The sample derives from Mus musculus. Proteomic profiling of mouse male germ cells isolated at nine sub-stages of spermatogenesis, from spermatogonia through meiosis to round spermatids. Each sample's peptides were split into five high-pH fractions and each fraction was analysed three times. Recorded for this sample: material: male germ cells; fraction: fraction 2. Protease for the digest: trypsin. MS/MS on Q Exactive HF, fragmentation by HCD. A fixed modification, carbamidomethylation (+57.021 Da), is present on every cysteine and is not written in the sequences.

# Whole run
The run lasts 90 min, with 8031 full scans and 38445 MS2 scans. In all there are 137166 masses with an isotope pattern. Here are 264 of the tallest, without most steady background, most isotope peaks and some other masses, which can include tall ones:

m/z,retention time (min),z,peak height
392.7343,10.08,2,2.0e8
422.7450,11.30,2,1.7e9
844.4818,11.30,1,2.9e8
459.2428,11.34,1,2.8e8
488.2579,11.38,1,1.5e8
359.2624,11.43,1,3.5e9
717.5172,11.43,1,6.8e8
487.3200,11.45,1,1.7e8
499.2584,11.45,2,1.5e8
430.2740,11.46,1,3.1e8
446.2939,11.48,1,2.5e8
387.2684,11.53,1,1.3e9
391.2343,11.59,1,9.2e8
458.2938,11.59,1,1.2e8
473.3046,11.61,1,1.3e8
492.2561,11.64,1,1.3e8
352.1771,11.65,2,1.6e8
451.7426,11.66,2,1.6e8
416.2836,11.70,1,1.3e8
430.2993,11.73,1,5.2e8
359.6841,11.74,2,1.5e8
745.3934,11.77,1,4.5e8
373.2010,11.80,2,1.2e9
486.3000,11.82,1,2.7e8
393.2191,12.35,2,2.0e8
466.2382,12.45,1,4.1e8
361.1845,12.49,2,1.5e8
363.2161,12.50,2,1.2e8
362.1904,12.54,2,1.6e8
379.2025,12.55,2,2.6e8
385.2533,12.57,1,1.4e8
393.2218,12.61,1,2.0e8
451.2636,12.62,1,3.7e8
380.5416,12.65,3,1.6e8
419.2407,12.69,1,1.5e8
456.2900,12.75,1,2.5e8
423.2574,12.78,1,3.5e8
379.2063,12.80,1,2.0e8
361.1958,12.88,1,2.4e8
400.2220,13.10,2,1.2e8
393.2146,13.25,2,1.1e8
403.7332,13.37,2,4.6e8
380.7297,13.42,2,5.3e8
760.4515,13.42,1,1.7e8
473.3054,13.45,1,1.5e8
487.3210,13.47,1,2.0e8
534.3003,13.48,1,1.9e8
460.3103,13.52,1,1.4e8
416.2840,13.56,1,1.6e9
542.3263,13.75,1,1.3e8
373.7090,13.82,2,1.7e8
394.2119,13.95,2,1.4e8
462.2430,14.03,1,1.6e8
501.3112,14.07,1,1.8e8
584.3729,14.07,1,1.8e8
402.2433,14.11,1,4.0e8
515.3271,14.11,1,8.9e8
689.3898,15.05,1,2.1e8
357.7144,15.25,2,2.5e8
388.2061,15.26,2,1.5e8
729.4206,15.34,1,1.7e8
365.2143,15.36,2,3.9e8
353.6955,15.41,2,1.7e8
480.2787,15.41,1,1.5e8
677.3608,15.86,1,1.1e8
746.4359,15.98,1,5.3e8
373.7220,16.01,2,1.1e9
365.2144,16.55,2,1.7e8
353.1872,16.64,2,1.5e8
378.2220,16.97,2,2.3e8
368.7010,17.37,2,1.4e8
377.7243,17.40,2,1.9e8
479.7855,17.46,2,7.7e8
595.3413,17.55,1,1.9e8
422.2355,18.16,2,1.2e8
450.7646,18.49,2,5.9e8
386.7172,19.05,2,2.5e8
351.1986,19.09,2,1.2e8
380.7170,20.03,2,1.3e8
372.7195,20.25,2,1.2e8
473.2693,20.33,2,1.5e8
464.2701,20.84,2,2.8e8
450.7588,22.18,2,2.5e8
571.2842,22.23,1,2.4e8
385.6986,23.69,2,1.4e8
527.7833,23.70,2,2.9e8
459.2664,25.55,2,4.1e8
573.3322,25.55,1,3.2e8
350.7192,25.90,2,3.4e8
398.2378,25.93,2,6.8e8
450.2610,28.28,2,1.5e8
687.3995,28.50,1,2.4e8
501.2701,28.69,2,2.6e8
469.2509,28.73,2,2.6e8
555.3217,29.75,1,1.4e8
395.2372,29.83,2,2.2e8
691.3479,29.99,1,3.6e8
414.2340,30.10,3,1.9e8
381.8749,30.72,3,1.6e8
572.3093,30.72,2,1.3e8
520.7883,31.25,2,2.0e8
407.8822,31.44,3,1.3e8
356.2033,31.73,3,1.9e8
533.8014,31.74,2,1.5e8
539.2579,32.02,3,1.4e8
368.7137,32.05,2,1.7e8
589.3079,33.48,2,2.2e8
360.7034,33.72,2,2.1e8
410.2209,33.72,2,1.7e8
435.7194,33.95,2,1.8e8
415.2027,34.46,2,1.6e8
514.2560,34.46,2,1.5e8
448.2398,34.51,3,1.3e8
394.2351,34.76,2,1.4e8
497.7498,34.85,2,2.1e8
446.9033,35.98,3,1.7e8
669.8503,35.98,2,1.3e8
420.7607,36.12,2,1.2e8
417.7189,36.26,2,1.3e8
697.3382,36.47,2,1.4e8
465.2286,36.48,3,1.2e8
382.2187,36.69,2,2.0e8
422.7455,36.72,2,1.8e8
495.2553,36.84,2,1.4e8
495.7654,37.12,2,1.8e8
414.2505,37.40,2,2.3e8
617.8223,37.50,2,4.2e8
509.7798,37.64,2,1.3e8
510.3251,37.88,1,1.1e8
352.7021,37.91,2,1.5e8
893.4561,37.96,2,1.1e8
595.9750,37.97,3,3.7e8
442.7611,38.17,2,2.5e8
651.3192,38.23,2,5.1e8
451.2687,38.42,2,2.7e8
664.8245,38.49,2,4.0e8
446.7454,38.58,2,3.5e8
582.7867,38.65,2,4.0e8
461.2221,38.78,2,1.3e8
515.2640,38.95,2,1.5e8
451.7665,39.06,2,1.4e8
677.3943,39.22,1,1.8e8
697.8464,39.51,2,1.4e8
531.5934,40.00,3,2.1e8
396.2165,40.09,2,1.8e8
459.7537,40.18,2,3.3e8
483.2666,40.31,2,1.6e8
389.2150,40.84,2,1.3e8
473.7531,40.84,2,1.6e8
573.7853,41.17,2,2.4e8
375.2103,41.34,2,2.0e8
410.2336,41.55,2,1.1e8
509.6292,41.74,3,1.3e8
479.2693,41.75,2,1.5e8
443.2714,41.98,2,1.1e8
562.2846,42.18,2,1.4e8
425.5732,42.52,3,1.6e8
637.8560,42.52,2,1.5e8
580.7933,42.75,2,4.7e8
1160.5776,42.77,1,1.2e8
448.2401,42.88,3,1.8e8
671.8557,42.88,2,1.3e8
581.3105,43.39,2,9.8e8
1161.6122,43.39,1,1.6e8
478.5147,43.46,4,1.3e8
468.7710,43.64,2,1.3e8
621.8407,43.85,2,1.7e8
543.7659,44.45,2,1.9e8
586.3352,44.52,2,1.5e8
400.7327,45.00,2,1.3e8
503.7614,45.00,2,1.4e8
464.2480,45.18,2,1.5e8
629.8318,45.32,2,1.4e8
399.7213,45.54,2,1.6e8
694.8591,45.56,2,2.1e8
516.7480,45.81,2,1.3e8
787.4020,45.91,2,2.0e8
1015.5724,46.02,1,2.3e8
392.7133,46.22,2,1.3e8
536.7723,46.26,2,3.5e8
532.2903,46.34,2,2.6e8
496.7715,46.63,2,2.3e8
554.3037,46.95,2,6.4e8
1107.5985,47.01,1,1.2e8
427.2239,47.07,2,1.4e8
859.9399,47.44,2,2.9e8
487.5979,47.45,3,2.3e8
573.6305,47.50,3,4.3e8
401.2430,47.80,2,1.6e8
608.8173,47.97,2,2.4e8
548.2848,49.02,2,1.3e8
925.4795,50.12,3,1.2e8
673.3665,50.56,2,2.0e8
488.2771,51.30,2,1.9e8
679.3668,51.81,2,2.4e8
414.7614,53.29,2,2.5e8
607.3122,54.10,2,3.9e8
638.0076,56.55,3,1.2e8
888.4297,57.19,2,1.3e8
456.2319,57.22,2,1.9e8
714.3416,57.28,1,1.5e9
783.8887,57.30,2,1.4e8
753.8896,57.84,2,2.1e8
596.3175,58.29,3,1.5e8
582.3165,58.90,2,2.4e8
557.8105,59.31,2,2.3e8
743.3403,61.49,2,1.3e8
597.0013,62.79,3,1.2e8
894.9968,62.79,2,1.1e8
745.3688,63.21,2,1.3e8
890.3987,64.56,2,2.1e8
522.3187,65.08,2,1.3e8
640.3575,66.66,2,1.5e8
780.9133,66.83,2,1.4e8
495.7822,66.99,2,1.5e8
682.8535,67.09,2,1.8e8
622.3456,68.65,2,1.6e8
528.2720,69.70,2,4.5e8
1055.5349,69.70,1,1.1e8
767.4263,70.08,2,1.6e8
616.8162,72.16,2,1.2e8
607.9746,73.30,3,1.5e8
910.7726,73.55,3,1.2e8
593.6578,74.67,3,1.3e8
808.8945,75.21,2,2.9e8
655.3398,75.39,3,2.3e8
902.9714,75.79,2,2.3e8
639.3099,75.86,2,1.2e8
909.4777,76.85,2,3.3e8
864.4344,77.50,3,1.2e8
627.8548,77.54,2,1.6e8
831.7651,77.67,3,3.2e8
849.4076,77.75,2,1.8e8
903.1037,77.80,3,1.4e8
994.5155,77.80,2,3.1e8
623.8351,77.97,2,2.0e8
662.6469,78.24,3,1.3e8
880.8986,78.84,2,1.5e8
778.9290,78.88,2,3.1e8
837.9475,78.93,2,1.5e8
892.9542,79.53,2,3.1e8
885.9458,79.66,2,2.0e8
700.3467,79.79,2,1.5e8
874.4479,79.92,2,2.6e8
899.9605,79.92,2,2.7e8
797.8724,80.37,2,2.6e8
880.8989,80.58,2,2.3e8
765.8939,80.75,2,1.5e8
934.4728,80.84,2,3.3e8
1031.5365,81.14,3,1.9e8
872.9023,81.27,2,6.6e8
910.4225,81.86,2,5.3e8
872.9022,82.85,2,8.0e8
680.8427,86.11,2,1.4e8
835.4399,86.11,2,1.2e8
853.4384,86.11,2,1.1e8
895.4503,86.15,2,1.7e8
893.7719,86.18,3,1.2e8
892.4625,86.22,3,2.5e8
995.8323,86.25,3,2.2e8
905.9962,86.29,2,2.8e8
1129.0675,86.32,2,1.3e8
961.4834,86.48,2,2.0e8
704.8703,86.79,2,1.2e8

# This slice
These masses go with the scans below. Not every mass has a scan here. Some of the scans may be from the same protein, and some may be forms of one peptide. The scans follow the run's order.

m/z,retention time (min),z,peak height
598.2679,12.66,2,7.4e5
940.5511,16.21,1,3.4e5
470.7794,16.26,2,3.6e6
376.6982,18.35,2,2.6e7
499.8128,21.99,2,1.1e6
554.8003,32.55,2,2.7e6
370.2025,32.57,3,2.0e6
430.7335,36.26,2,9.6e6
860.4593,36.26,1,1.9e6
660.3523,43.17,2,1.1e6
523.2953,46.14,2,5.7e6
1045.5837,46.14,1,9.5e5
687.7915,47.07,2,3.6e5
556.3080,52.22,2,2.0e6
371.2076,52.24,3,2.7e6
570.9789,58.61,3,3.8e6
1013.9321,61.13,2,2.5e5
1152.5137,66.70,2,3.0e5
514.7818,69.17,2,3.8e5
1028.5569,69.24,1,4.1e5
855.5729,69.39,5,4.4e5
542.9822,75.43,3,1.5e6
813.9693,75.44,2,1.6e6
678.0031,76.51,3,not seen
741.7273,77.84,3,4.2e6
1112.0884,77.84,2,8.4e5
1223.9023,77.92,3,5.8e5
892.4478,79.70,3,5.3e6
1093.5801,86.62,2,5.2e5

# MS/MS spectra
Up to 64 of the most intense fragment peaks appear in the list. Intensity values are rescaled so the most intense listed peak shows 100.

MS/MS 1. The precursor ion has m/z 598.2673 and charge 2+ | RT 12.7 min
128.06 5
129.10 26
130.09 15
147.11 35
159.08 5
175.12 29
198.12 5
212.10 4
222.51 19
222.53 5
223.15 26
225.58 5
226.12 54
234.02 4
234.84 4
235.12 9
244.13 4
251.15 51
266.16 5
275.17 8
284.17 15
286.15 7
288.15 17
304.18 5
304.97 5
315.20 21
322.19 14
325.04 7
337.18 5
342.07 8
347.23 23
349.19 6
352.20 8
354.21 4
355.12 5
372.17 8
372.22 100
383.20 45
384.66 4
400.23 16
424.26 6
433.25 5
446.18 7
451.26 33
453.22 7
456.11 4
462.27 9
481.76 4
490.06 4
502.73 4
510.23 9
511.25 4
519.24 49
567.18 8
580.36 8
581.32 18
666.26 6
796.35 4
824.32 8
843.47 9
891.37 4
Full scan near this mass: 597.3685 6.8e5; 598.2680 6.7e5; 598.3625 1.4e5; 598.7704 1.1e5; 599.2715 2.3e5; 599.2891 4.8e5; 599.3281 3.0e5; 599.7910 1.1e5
Identified fragments: -
Likeliest peptide: no confident match

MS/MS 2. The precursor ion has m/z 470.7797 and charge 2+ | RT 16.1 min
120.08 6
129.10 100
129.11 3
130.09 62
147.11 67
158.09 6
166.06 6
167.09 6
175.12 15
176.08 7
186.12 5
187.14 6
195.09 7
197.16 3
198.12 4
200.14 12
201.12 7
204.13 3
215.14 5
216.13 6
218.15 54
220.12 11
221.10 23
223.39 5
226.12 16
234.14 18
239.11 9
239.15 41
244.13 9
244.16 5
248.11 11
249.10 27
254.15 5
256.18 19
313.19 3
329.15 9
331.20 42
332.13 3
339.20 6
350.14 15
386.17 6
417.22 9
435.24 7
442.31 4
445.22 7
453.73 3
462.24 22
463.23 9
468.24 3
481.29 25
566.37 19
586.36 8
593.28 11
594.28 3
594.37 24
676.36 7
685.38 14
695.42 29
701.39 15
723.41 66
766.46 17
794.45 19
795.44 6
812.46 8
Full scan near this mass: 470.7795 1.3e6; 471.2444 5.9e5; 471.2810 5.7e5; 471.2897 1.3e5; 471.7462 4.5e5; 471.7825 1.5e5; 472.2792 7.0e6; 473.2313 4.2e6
Identified fragments: y1 +K at 147.11; y2 +A at 218.15; y6 at 685.38; b2 +VR at 256.18; b4 +PQ at 481.29; b5 +L at 594.37; b6 +E at 723.41; b7 +A at 794.45; y1-H2O at 129.10; y1-NH3 at 130.09; y2-H2O at 200.14; y2-NH3 at 201.12; b2-NH3 at 239.15; a5 at 566.37; a6 at 695.42; a7 at 766.46; internal PQL at 339.20; internal PQLE at 468.24; immonium R at 129.11
Likeliest peptide: VRPQLEAK
Certainty: 99%

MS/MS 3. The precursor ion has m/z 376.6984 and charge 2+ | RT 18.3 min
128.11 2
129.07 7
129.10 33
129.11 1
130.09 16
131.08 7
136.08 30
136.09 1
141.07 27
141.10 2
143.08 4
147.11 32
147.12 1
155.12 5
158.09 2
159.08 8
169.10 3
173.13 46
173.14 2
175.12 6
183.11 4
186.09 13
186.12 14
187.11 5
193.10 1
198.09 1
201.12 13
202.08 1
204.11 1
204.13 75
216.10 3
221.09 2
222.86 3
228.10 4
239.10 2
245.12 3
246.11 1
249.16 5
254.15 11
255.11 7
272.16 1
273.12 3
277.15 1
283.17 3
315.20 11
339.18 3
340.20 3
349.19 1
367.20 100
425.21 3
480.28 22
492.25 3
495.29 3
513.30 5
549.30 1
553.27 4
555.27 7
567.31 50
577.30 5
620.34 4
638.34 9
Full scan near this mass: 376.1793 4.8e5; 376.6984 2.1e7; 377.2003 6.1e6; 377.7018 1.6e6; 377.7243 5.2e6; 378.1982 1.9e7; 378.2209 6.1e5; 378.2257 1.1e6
Identified fragments: y1 +K at 147.11; y2 +G at 204.13; y3 +Y at 367.20; y4 +I at 480.28; y5 +S at 567.31; y6 +A at 638.34; b3 +GGA at 186.09; b4 +S at 273.12; y1-H2O at 129.10; y1-NH3 at 130.09; y2-H2O at 186.12; y2-NH3 at 187.11; y3-H2O at 349.19; y5-H2O at 549.30; y6-H2O at 620.34; y7-H2O 2+ at 339.18; b4-H2O at 255.11; a3 at 158.09; a4 at 245.12; internal GA at 129.07; internal AS-CO at 131.08; internal AS-H2O at 141.07; internal AS at 159.08; internal SI-CO at 173.13; internal SI-H2O at 183.11; internal YG-CO at 193.10; internal GAS-H2O at 198.09; internal SI at 201.12; internal GAS at 216.10; internal YG at 221.09; internal IY-CO at 249.16; internal ASI-H2O at 254.15; internal ASI at 272.16; internal IY at 277.15; immonium Y at 136.08
Likeliest peptide: GGASIYGK
Certainty: 99%

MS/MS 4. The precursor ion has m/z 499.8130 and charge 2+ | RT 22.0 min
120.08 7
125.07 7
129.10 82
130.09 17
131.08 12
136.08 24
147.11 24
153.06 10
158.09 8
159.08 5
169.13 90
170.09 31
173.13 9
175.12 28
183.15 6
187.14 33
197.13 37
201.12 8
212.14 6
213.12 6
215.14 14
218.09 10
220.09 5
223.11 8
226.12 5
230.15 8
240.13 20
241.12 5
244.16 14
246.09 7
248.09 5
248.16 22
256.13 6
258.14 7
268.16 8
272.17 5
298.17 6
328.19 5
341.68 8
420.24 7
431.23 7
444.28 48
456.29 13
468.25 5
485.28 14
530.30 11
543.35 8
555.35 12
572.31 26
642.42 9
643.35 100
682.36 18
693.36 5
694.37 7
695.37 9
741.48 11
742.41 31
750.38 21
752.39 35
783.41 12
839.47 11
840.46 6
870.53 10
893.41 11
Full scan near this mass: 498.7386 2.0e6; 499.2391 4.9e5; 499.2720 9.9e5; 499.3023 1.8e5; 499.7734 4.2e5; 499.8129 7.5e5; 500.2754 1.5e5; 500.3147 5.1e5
Identified fragments: y1 +K at 147.11; y2 +T at 248.16; y4 +PV at 444.28; y5 +V at 543.35; y6 +V at 642.42; y7 +V at 741.48; y8 +E at 870.53; b2 +KE at 258.14; b5 +VVV at 555.35; y1-H2O at 129.10; y1-NH3 at 130.09; b2-H2O at 240.13; b2-NH3 at 241.12; a2 at 230.15; internal PVT at 298.17; internal EVV at 328.19
Likeliest peptide: KEVVVPVTK
Certainty: 99%

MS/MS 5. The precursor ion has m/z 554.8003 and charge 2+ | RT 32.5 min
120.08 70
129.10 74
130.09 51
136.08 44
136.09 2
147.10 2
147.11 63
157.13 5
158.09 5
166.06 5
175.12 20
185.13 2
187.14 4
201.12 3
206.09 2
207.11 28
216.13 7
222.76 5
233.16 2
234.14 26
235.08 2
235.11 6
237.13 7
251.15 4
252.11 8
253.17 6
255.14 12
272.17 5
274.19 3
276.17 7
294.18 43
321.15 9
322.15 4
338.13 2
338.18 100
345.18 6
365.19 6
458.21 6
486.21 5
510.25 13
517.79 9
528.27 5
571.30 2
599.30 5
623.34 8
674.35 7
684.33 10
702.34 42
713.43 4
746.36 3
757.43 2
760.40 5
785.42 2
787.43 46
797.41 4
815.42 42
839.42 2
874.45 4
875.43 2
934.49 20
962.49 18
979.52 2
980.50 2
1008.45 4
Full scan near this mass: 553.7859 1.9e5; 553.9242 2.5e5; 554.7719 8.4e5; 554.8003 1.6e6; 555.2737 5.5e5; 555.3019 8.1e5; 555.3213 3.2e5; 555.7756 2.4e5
Identified fragments: y1 +K at 147.11; y2 +F at 294.18; y7 at 839.42; b4 at 528.27; b6 +SS at 702.34; b7 +I at 815.42; b8 +F at 962.49; y1-H2O at 129.10; y1-NH3 at 130.09; y2-H2O at 276.17; b2-NH3 at 253.17; b6-H2O at 684.33; b7-H2O at 797.41; a6 at 674.35; a7 at 787.43; a8 at 934.49; immonium F at 120.08
Likeliest peptide: LREESSIFK
Certainty: 99%

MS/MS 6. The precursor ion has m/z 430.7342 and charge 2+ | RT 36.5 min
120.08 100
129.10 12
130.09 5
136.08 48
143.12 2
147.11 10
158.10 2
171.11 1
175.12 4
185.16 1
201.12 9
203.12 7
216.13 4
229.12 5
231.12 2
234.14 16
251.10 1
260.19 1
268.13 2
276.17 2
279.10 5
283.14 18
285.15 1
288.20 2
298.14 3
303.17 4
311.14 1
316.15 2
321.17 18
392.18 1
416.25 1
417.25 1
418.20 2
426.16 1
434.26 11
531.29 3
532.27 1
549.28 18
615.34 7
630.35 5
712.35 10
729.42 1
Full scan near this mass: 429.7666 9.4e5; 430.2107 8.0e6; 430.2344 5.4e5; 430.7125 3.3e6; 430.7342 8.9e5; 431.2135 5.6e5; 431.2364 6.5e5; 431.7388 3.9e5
Identified fragments: y1 +R at 175.12; y3 +AG at 303.17; y4 +D at 418.20; y5 +L at 531.29; y6 +V at 630.35; y7 +V at 729.42; b2 +MV at 231.12; a2 at 203.12
Likeliest peptide: MVVLDAGR
Certainty: 90%
Apparently also in the isolation window: FYDLSSK [z=2] - y1 at 147.11; y2 at 234.14; b2 at 311.14; y3 at 321.17; b3 at 426.16; y4 at 434.26; y5 at 549.28; y6 at 712.35

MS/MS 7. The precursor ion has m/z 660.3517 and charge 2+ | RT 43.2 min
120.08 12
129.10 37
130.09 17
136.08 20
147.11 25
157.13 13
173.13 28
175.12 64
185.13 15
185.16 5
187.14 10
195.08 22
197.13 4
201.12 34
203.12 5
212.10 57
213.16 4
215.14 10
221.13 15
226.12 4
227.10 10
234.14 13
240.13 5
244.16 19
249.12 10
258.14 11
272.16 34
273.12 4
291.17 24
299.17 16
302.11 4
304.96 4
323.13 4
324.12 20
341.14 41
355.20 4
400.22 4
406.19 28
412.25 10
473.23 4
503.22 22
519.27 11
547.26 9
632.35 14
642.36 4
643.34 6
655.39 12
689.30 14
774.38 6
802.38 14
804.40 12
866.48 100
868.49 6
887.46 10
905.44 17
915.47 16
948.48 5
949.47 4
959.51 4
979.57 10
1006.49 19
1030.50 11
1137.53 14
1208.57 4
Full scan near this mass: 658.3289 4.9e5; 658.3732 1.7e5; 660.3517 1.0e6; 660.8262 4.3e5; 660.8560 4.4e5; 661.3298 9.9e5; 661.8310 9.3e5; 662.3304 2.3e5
Identified fragments: y1 +R at 175.12; y6 at 655.39; y8 +PN at 866.48; y9 +I at 979.57; b2 +NP at 212.10; b3 +E at 341.14; b2-NH3 at 195.08; b3-H2O at 323.13; b3-NH3 at 324.12
Likeliest peptide: NPEIPNPAIAQR
Certainty: 90%
Apparently also in the isolation window: IAMTTCEQIVR [z=2] - b2 at 185.13; y6 at 804.40; y7 at 905.44; y8 at 1006.49; y9 at 1137.53; y10 at 1208.57

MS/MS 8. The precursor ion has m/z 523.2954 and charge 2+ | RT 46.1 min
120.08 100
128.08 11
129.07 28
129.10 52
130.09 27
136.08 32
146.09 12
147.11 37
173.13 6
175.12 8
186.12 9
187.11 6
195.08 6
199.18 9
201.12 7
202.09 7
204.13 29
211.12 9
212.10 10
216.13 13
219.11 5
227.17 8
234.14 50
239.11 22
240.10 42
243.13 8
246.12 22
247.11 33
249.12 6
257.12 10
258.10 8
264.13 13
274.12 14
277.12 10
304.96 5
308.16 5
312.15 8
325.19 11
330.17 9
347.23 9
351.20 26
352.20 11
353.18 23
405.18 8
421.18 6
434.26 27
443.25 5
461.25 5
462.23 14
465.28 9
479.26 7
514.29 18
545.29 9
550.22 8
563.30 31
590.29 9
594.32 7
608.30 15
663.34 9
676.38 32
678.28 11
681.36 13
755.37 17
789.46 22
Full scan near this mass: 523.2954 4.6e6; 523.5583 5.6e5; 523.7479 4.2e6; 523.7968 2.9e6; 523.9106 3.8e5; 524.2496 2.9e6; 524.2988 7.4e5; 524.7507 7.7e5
Identified fragments: y1 +K at 147.11; y2 +S at 234.14; y3 +L at 347.23; y4 +S at 434.26; y5 +E at 563.30; y6 +L at 676.38; y7 +L at 789.46; b2 +QQ at 257.12; y1-H2O at 129.10; y1-NH3 at 130.09; y2-H2O at 216.13; y5-H2O at 545.29; b2-H2O at 239.11; b2-NH3 at 240.10; b3-H2O at 352.20; b3-NH3 at 353.18; b4-H2O at 465.28; b5-H2O at 594.32; b6-H2O at 681.36; parent-H2O 2+ at 514.29; internal LES-H2O at 312.15; internal LES at 330.17; internal LLES at 443.25
Likeliest peptide: QQLLESLSK
Certainty: 99%
Apparently also in the isolation window: QYFEQFGK [z=2] - y2 at 204.13; y3 at 351.20; y4 at 479.26; y5 at 608.30; y6 at 755.37

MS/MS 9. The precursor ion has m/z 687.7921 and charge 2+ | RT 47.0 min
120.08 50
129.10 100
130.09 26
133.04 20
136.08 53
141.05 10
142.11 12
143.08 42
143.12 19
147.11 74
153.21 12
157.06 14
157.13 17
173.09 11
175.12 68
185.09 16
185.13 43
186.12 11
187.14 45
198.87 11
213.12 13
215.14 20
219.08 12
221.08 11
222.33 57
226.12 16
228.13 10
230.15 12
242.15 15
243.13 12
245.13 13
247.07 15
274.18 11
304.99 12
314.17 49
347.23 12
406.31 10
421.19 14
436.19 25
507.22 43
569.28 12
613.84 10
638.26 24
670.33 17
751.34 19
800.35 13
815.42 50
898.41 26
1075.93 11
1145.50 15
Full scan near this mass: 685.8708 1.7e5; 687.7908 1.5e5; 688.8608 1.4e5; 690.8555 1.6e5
Identified fragments: y1 +K at 147.11; y3 +CE at 436.19; y4 +A at 507.22; y5 +M at 638.26; y6 +L at 751.34; y7 +F at 898.41; b2 +AA at 143.08; y1-H2O at 129.10; y1-NH3 at 130.09; internal CFL at 421.19; immonium F at 120.08; immonium C(cam) at 133.04
Likeliest peptide: AASSCFLMACEK
Certainty: 99%

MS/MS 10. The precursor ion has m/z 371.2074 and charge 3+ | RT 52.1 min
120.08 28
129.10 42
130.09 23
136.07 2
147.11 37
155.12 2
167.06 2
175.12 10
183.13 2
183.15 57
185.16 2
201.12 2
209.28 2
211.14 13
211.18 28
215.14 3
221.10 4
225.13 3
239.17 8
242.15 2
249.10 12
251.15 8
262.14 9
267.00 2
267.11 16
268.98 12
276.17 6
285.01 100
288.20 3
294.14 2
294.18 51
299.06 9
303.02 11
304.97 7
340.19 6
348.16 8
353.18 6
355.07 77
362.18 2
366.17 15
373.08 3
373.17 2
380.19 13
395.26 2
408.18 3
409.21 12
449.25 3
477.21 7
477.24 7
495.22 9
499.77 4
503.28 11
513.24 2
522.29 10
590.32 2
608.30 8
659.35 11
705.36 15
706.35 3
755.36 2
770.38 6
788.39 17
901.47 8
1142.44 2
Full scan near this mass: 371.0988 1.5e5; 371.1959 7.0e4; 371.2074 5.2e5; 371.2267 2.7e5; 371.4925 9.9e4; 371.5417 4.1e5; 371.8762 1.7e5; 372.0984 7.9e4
Identified fragments: y1 +K at 147.11; y2 +F at 294.18; y3 +D at 409.21; y4 +L at 522.29; y5 +H at 659.35; y6 +E at 788.39; y7 +I at 901.47; y8 2+ +P at 499.77; b2 +IP at 211.14; b5 +IEH at 590.32; y1-H2O at 129.10; y1-NH3 at 130.09; y2-H2O at 276.17; y6-H2O at 770.38; a2 at 183.15; internal PIE at 340.19; internal IEH-H2O at 362.18; internal HLD at 366.17; internal IEH at 380.19; internal PIEH at 477.24; internal EHLD at 495.22; internal HLDF at 513.24; internal PIEHLD at 705.36; immonium F at 120.08
Likeliest peptide: IPIEHLDFK
Certainty: 99%

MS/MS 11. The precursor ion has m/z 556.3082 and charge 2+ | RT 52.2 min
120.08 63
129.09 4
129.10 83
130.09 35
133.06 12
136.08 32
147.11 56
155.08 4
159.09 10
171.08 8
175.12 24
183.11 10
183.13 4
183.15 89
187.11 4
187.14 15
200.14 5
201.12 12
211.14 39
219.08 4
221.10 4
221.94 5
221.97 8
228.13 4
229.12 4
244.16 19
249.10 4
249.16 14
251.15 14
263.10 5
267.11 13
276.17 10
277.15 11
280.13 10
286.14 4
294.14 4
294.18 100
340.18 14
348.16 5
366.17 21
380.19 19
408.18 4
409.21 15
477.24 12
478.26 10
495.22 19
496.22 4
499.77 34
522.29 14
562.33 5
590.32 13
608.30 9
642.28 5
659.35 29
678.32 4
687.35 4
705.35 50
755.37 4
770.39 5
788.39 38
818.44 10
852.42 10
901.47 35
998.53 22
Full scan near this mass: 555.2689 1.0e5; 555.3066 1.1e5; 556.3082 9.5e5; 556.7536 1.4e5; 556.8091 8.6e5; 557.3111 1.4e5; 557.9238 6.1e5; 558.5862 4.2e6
The same neutral mass as scan 10, at another charge and at about the same time. Recurring here: scan 10's y1, y2, y3, y4, y5, y6, y7 and y8 2+.
Identified fragments: y1 +K at 147.11; y2 +F at 294.18; y3 +D at 409.21; y4 +L at 522.29; y5 +H at 659.35; y6 +E at 788.39; y7 +I at 901.47; y8 +P at 998.53; y8 2+ at 499.77; b2 +IP at 211.14; b5 +IEH at 590.32; b7 +LD at 818.44; y1-H2O at 129.10; y1-NH3 at 130.09; y2-H2O at 276.17; y2-NH3 at 277.15; y6-H2O at 770.39; a2 at 183.15; a5 at 562.33; internal LD-CO at 201.12; internal LD at 229.12; internal EH-H2O at 249.10; internal HL at 251.15; internal DF at 263.10; internal EH at 267.11; internal PIE at 340.18; internal HLD at 366.17; internal IEH at 380.19; internal PIEH at 477.24; internal EHLD at 495.22; internal PIEHLD at 705.35; immonium F at 120.08
Likeliest peptide: IPIEHLDFK
Certainty: 99%

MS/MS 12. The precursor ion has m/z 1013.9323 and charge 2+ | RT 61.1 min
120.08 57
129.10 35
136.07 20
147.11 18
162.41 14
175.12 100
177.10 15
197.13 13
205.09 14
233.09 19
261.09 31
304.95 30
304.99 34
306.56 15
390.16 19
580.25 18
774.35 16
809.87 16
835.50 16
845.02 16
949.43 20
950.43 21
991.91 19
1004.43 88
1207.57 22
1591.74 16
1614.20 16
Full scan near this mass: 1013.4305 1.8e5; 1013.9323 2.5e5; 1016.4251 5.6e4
Identified fragments: -
Likeliest peptide: no confident match

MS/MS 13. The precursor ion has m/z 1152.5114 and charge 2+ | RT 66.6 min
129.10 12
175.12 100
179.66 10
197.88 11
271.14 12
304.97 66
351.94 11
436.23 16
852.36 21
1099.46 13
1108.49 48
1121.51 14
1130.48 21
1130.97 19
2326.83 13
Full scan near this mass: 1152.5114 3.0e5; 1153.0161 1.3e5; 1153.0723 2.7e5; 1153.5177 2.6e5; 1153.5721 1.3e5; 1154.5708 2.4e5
Identified fragments: -
Likeliest peptide: no confident match

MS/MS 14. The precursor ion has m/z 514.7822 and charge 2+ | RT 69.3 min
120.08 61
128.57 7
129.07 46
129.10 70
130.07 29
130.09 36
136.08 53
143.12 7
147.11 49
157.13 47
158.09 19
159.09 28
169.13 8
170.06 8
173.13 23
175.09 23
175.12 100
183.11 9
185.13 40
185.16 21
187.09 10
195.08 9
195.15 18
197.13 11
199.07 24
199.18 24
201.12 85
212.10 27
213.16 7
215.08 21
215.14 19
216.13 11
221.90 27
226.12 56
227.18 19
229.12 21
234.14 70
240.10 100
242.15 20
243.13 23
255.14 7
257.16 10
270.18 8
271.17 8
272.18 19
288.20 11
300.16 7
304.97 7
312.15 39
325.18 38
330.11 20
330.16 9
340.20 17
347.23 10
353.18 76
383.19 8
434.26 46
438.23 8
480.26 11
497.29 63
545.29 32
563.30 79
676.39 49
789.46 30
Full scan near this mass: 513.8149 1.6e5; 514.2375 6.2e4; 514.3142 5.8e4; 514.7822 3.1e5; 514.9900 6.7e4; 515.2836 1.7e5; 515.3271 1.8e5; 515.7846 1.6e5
Against scan 8, this peptide measures about 17.03 Da lighter. Shared peaks include scan 8's y1, y2, y3, y4, y5, y6 and y7. Shifted by that mass: scan 8's b2 to 240.10.
Identified fragments: y1 +K at 147.11; y2 +S at 234.14; y3 +L at 347.23; y4 +S at 434.26; y5 +E at 563.30; y6 +L at 676.39; y7 +L at 789.46; b2 +[-17.0265]-QQ at 240.10; b3 +L at 353.18; y1-H2O at 129.10; y1-NH3 at 130.09; y2-H2O at 216.13; y5-H2O at 545.29; a2 at 212.10; a3 at 325.18; internal LES-H2O at 312.15; internal LES at 330.16
Likeliest peptide: [-17.0265]-QQLLESLSK
Certainty: 99%

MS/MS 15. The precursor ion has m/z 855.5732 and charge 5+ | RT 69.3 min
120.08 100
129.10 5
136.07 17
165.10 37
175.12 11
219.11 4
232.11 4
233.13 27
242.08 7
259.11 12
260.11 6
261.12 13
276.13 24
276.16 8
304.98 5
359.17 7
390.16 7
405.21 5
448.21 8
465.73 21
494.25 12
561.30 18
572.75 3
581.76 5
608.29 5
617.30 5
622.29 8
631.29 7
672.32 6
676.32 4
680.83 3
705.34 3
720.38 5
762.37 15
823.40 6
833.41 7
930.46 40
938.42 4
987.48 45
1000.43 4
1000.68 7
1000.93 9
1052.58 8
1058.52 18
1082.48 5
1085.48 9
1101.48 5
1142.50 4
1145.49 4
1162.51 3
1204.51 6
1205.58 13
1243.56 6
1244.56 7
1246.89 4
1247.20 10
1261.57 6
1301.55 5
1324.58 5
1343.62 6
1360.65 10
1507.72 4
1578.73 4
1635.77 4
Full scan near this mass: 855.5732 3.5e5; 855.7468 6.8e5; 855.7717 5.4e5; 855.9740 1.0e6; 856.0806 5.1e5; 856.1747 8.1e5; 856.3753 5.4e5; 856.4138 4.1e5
Identified fragments: y1 +R at 175.12; y4 +GTD at 448.21; y5 +L at 561.30; y6 +D at 676.32; y7 +F at 823.40; y8 +D at 938.42; y9 +Y at 1101.48; y18 2+ at 1085.48; y19 2+ +N at 1142.50; y31 3+ at 1246.89; b2 +FQ at 276.13; b2-NH3 at 259.11; internal PYE at 390.16; immonium F at 120.08; immonium Y at 136.07
Likeliest peptide: FQPYESYDARPCIPEHNPYRPGYGYDYDFDLGTDR
Certainty: 90%

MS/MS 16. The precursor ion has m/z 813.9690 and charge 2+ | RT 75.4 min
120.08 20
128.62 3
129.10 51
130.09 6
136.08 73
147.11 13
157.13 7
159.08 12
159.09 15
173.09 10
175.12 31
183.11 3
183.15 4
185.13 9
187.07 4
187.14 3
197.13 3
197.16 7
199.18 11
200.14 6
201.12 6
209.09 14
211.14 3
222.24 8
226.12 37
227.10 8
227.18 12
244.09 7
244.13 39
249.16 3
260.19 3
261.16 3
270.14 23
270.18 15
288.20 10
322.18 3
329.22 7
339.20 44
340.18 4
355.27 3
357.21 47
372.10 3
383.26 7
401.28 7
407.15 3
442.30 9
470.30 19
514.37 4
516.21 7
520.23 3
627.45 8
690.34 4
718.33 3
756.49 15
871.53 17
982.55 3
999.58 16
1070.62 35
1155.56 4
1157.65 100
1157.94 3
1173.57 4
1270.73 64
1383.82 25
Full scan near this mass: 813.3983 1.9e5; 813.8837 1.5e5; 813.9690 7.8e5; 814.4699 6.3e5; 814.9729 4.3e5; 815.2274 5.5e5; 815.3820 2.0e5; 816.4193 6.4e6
Identified fragments: y1 +R at 175.12; y2 +L at 288.20; y3 +L at 401.28; y4 +L at 514.37; y5 +I at 627.45; y6 +E at 756.49; y7 +D at 871.53; y8 +Q at 999.58; y9 +A at 1070.62; y10 +S at 1157.65; y11 +L at 1270.73; y12 +L at 1383.82; b2 +DK at 244.13; b3 +L at 357.21; b4 +L at 470.30; y8-NH3 at 982.55; b2-H2O at 226.12; b2-NH3 at 227.10; b3-H2O at 339.20; b3-NH3 at 340.18; a3 at 329.22; a4 at 442.30; internal SA at 159.08; internal LS-H2O at 183.11; internal LL-CO at 199.18; internal LS at 201.12; internal LL at 227.18; internal QD at 244.09; internal KLL at 355.27
Likeliest peptide: DKLLSAQDEILLLR
Certainty: 99%

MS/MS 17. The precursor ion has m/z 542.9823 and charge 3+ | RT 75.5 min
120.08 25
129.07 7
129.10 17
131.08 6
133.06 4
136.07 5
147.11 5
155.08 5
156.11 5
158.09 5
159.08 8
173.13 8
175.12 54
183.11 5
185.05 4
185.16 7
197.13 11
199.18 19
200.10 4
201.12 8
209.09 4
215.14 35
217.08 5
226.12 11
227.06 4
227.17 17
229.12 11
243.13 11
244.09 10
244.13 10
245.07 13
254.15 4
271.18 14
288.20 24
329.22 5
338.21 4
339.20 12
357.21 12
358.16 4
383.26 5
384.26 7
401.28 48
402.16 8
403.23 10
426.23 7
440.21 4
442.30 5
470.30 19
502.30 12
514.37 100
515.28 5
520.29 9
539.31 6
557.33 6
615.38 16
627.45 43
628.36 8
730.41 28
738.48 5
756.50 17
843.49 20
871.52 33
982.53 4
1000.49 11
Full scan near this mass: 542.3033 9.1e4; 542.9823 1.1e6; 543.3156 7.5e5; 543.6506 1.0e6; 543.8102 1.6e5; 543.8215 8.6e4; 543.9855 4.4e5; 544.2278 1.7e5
The same neutral mass as scan 16, at another charge and at about the same time. The peaks in common include scan 16's b4, y1, y2, y3, y4, y5, y6 and y7.
Identified fragments: y1 +R at 175.12; y2 +L at 288.20; y3 +L at 401.28; y4 +L at 514.37; y5 +I at 627.45; y6 +E at 756.50; y7 +D at 871.52; b2 +DK at 244.13; b3 +L at 357.21; b4 +L at 470.30; b5 +S at 557.33; b9 at 1000.49; y1-NH3 at 158.09; y2-NH3 at 271.18; y3-NH3 at 384.26; y6-H2O at 738.48; b2-H2O at 226.12; b3-H2O at 339.20; b5-H2O at 539.31; a3 at 329.22; a4 at 442.30; internal SA-CO at 131.08; internal SA at 159.08; internal LS-CO at 173.13; internal LS-H2O at 183.11; internal LL-CO at 199.18; internal AQ at 200.10; internal LS at 201.12; internal EI-CO at 215.14; internal DE-CO at 217.08; internal DE-H2O at 227.06; internal LL at 227.17; internal EI at 243.13; internal QD at 244.09; internal DE at 245.07; internal DEI at 358.16; internal SAQD at 402.16
Likeliest peptide: DKLLSAQDEILLLR
Certainty: 99%

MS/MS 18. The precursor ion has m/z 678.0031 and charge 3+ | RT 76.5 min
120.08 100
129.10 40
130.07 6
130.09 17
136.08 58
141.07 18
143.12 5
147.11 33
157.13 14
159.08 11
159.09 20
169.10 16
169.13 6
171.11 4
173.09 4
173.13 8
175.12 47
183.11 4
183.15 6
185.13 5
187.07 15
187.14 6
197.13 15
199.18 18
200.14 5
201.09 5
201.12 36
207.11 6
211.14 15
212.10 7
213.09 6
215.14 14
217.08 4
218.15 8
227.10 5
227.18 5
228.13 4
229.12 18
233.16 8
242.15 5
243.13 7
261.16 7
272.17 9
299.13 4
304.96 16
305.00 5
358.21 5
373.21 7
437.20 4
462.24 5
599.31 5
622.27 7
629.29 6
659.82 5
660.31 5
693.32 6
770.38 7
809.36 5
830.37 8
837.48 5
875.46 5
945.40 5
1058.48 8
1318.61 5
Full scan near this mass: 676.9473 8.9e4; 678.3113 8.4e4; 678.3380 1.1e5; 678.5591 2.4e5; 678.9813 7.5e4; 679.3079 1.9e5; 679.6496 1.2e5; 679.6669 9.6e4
Identified fragments: -
Likeliest peptide: none found
Seems to contain ions of: ADDPNSIFLIDHAWTCR [z=3] - y1 at 175.12; b2 at 187.07; y4 at 622.27; y5 at 693.32; y6 at 830.37; y7 at 945.40; y8 at 1058.48

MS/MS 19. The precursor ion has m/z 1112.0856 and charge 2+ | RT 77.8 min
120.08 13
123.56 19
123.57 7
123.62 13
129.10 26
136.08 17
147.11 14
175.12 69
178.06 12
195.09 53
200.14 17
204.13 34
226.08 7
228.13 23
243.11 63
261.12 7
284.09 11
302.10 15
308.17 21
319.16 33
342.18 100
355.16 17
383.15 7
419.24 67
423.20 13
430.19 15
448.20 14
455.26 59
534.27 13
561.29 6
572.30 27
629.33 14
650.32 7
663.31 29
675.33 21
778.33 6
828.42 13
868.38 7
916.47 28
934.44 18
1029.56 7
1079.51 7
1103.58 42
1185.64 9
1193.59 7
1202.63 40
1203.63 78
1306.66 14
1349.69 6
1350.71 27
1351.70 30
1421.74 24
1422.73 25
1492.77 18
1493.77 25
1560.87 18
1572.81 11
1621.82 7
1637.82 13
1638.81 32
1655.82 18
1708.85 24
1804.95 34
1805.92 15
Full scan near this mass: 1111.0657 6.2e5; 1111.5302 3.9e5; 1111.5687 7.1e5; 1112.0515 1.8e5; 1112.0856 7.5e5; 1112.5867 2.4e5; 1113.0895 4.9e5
Identified fragments: y1 +R at 175.12; y3 +LM at 419.24; y4 +D at 534.27; y5 +E at 663.31; y6 +D at 778.33; y7 +R at 934.44; y14 at 1655.82; y14 2+ at 828.42; b2 +NQ at 243.11; b3 +V at 342.18; b4 +I at 455.26; b14 at 1560.87; b16 +ED at 1804.95; y14-H2O at 1637.82; y14-NH3 at 1638.81; b2-NH3 at 226.08; parent-NH3 2+ at 1103.58; internal QV-CO at 200.14; internal QV at 228.13
Likeliest peptide: NQVIIPLVLSPDRDEDLMR
Certainty: 99%

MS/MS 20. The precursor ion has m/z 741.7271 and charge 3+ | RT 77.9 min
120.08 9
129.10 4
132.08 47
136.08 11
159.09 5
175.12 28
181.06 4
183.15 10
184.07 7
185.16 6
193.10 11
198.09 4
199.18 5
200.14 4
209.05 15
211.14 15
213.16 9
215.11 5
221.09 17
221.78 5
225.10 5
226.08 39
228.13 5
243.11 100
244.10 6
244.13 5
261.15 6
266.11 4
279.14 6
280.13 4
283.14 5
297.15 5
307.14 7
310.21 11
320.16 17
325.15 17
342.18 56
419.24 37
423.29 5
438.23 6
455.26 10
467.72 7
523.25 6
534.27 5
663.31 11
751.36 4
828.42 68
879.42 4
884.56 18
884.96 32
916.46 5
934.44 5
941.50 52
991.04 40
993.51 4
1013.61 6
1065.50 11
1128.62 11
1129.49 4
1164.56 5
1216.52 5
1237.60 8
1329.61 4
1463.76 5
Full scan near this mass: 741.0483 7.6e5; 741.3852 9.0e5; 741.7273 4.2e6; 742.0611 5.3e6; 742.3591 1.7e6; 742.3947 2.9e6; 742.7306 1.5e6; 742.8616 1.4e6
Same neutral mass as scan 19, in a different charge state and at about the same time. Shared peaks include scan 19's b3, b4, y1, y3, y4, y5, y7 and y14 2+.
Identified fragments: y1 +R at 175.12; y3 +LM at 419.24; y4 +D at 534.27; y5 +E at 663.31; y7 +RD at 934.44; y7 2+ at 467.72; y14 2+ at 828.42; y15 2+ +I at 884.96; y16 2+ +I at 941.50; y17 2+ +V at 991.04; b2 +NQ at 243.11; b3 +V at 342.18; b4 +I at 455.26; y9-NH3 at 1129.49; y10-NH3 at 1216.52; y11-NH3 at 1329.61; b2-H2O at 225.10; b2-NH3 at 226.08; b3-NH3 at 325.15; b4-NH3 at 438.23; a2 at 215.11; internal IP-CO at 183.15; internal VI-CO at 185.16; internal QV-CO at 200.14; internal IP at 211.14; internal VI at 213.16; internal QV at 228.13; internal PLV at 310.21; internal VIIP at 423.29
Likeliest peptide: NQVIIPLVLSPDRDEDLMR
Certainty: 99%

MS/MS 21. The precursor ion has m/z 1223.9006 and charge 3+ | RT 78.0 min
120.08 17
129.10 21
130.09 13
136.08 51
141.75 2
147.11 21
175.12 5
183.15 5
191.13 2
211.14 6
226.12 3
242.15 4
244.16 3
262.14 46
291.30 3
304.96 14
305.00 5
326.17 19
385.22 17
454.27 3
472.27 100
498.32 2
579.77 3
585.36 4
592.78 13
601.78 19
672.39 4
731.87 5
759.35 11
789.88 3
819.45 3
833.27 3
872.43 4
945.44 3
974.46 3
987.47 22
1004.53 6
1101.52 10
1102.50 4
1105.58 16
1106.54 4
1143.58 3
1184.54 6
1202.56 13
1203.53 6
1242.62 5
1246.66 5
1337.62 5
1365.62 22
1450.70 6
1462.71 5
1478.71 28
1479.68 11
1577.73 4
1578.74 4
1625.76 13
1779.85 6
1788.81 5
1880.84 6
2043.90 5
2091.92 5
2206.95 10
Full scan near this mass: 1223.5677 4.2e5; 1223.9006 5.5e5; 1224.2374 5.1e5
Identified fragments: y1 +K at 147.11; y2 +D at 262.14; y4 +PI at 472.27; y5 +L at 585.36; y6 +S at 672.39; y7 +F at 819.45; y9 +GQ at 1004.53; y10 +T at 1105.58; y11 +H at 1242.62; y13 +GY at 1462.71; y13 2+ at 731.87; y14 +N[+0.9840] at 1577.73; y16 +SD at 1779.85; y17 +T at 1880.84; y18 +Y at 2043.90; b3 +RLD at 385.22; b7 at 759.35; b8 +L at 872.43; b9 +D at 987.47; b10 +N at 1101.52; b11 +T at 1202.56; b11 2+ at 601.78; b12 +Y at 1365.62; b13 +I at 1478.71; b14 +F at 1625.76; b15 +Y at 1788.81; b16 2+ +T at 945.44; b18 +SD at 2091.92; b19 +N[+0.9840] at 2206.95; y1-H2O at 129.10; y1-NH3 at 130.09; y4-H2O at 454.27; b11-H2O at 1184.54; b11-H2O 2+ at 592.78; a12 at 1337.62; internal LP-CO at 183.15; internal LP at 211.14; internal PID at 326.17; immonium F at 120.08; immonium Y at 136.08; y14 isotope at 1578.74
Likeliest peptide: RLDSTGELDNTYIFYTSDN[+0.9840]GYHTGQFSLPIDK selected as M+1
Certainty: 90%

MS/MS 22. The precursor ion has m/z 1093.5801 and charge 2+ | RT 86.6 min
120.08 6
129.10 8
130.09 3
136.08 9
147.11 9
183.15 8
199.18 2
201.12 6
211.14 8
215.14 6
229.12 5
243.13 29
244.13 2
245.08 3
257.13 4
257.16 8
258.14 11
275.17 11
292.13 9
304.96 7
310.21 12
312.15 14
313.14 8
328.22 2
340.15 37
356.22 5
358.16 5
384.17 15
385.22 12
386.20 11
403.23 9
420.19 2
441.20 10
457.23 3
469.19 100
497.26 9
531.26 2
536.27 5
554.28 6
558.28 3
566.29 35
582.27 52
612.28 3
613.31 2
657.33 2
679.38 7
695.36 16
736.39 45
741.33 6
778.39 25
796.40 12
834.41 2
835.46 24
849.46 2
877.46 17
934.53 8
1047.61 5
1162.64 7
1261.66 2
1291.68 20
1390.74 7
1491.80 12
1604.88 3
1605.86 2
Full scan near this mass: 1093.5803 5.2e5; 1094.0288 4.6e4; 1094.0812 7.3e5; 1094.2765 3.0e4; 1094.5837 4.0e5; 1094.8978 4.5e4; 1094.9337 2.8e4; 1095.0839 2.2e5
Identified fragments: y1 +K at 147.11; y2 +Q at 275.17; y3 +Q at 403.23; y4 +Y at 566.29; y5 +I at 679.38; y6 +G at 736.39; y7 +V at 835.46; y8 +V at 934.53; y9 +L at 1047.61; y10 +D at 1162.64; y11 +E at 1291.68; y12 +V at 1390.74; y13 +T at 1491.80; y14 +L at 1604.88; b3 +[-17.0265]-QDL at 340.15; b4 +E at 469.19; b5 +L at 582.27; b6 +L at 695.36; b7 +T at 796.40; y1-H2O at 129.10; y1-NH3 at 130.09; y2-H2O at 257.16; y2-NH3 at 258.14; y3-H2O at 385.22; y3-NH3 at 386.20; b7-H2O at 778.39; b8-H2O at 877.46; a3 at 312.15; a4 at 441.20; a5 at 554.28; internal TV at 201.12; internal LT at 215.14; internal DL at 229.12; internal LE at 243.13; internal ED at 245.08; internal YQ at 292.13; internal LLT-H2O at 310.21; internal LLT at 328.22; internal LEL at 356.22; internal DLE at 358.16; internal YQQ at 420.19; internal VEDL at 457.23; immonium Y at 136.08
Likeliest peptide: [-17.0265]-QDLELLTVEDLVVGIYQQK
Certainty: 99%

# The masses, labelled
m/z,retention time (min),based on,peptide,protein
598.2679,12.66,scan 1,no label,-
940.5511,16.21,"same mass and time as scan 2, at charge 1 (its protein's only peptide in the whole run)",VRPQLEAK,Stfa1 (rests on one peptide)
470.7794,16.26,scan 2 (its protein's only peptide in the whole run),VRPQLEAK,Stfa1 (rests on one peptide)
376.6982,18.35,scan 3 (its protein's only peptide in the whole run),GGASIYGK,Ppil1 (rests on one peptide)
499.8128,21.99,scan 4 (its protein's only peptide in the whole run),KEVVVPVTK,Eml1 (rests on one peptide)
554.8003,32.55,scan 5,LREESSIFK,Cep55
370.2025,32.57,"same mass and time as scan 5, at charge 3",LREESSIFK,Cep55
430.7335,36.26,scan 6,MVVLDAGR,Mael
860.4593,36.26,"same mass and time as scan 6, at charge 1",MVVLDAGR,Mael
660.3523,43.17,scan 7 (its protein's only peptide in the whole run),NPEIPNPAIAQR,Smarca1 (rests on one peptide)
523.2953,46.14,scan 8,QQLLESLSK,Cep55
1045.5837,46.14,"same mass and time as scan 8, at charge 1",QQLLESLSK,Cep55
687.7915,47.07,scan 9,AASSCFLMACEK,Coa7
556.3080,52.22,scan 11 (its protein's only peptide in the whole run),IPIEHLDFK,Spag1 (rests on one peptide)
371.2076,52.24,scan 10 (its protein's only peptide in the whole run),IPIEHLDFK,Spag1 (rests on one peptide)
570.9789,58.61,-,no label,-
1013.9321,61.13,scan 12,no label,-
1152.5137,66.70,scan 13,no label,-
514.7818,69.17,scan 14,[-17.0265]-QQLLESLSK,Cep55
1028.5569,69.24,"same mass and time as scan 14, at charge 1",[-17.0265]-QQLLESLSK,Cep55
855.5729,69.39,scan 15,FQPYESYDARPCIPEHNPYRPGYGYDYDFDLGTDR,Akap8
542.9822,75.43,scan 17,DKLLSAQDEILLLR,Slmap
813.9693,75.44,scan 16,DKLLSAQDEILLLR,Slmap
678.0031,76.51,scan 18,no label,-
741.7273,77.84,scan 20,NQVIIPLVLSPDRDEDLMR,Med8
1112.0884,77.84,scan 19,NQVIIPLVLSPDRDEDLMR,Med8
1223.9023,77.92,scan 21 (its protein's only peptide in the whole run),RLDSTGELDNTYIFYTSDN[+0.9840]GYHTGQFSLPIDK selected as M+1,Gns (rests on one peptide)
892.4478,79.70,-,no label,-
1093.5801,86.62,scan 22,[-17.0265]-QDLELLTVEDLVVGIYQQK,Mael

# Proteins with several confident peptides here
- Scans 5, 8 and 14: 2 peptides of Centrosomal protein of 55 kDa (Cep55, Q8BT07). These scans cover residues 115-123 and 306-314 of its 462 residues.
- Scans 6 and 22: 2 peptides of Protein maelstrom homolog (Mael, Q8BVN9). These scans cover residues 238-256 and 338-345 of its 434 residues.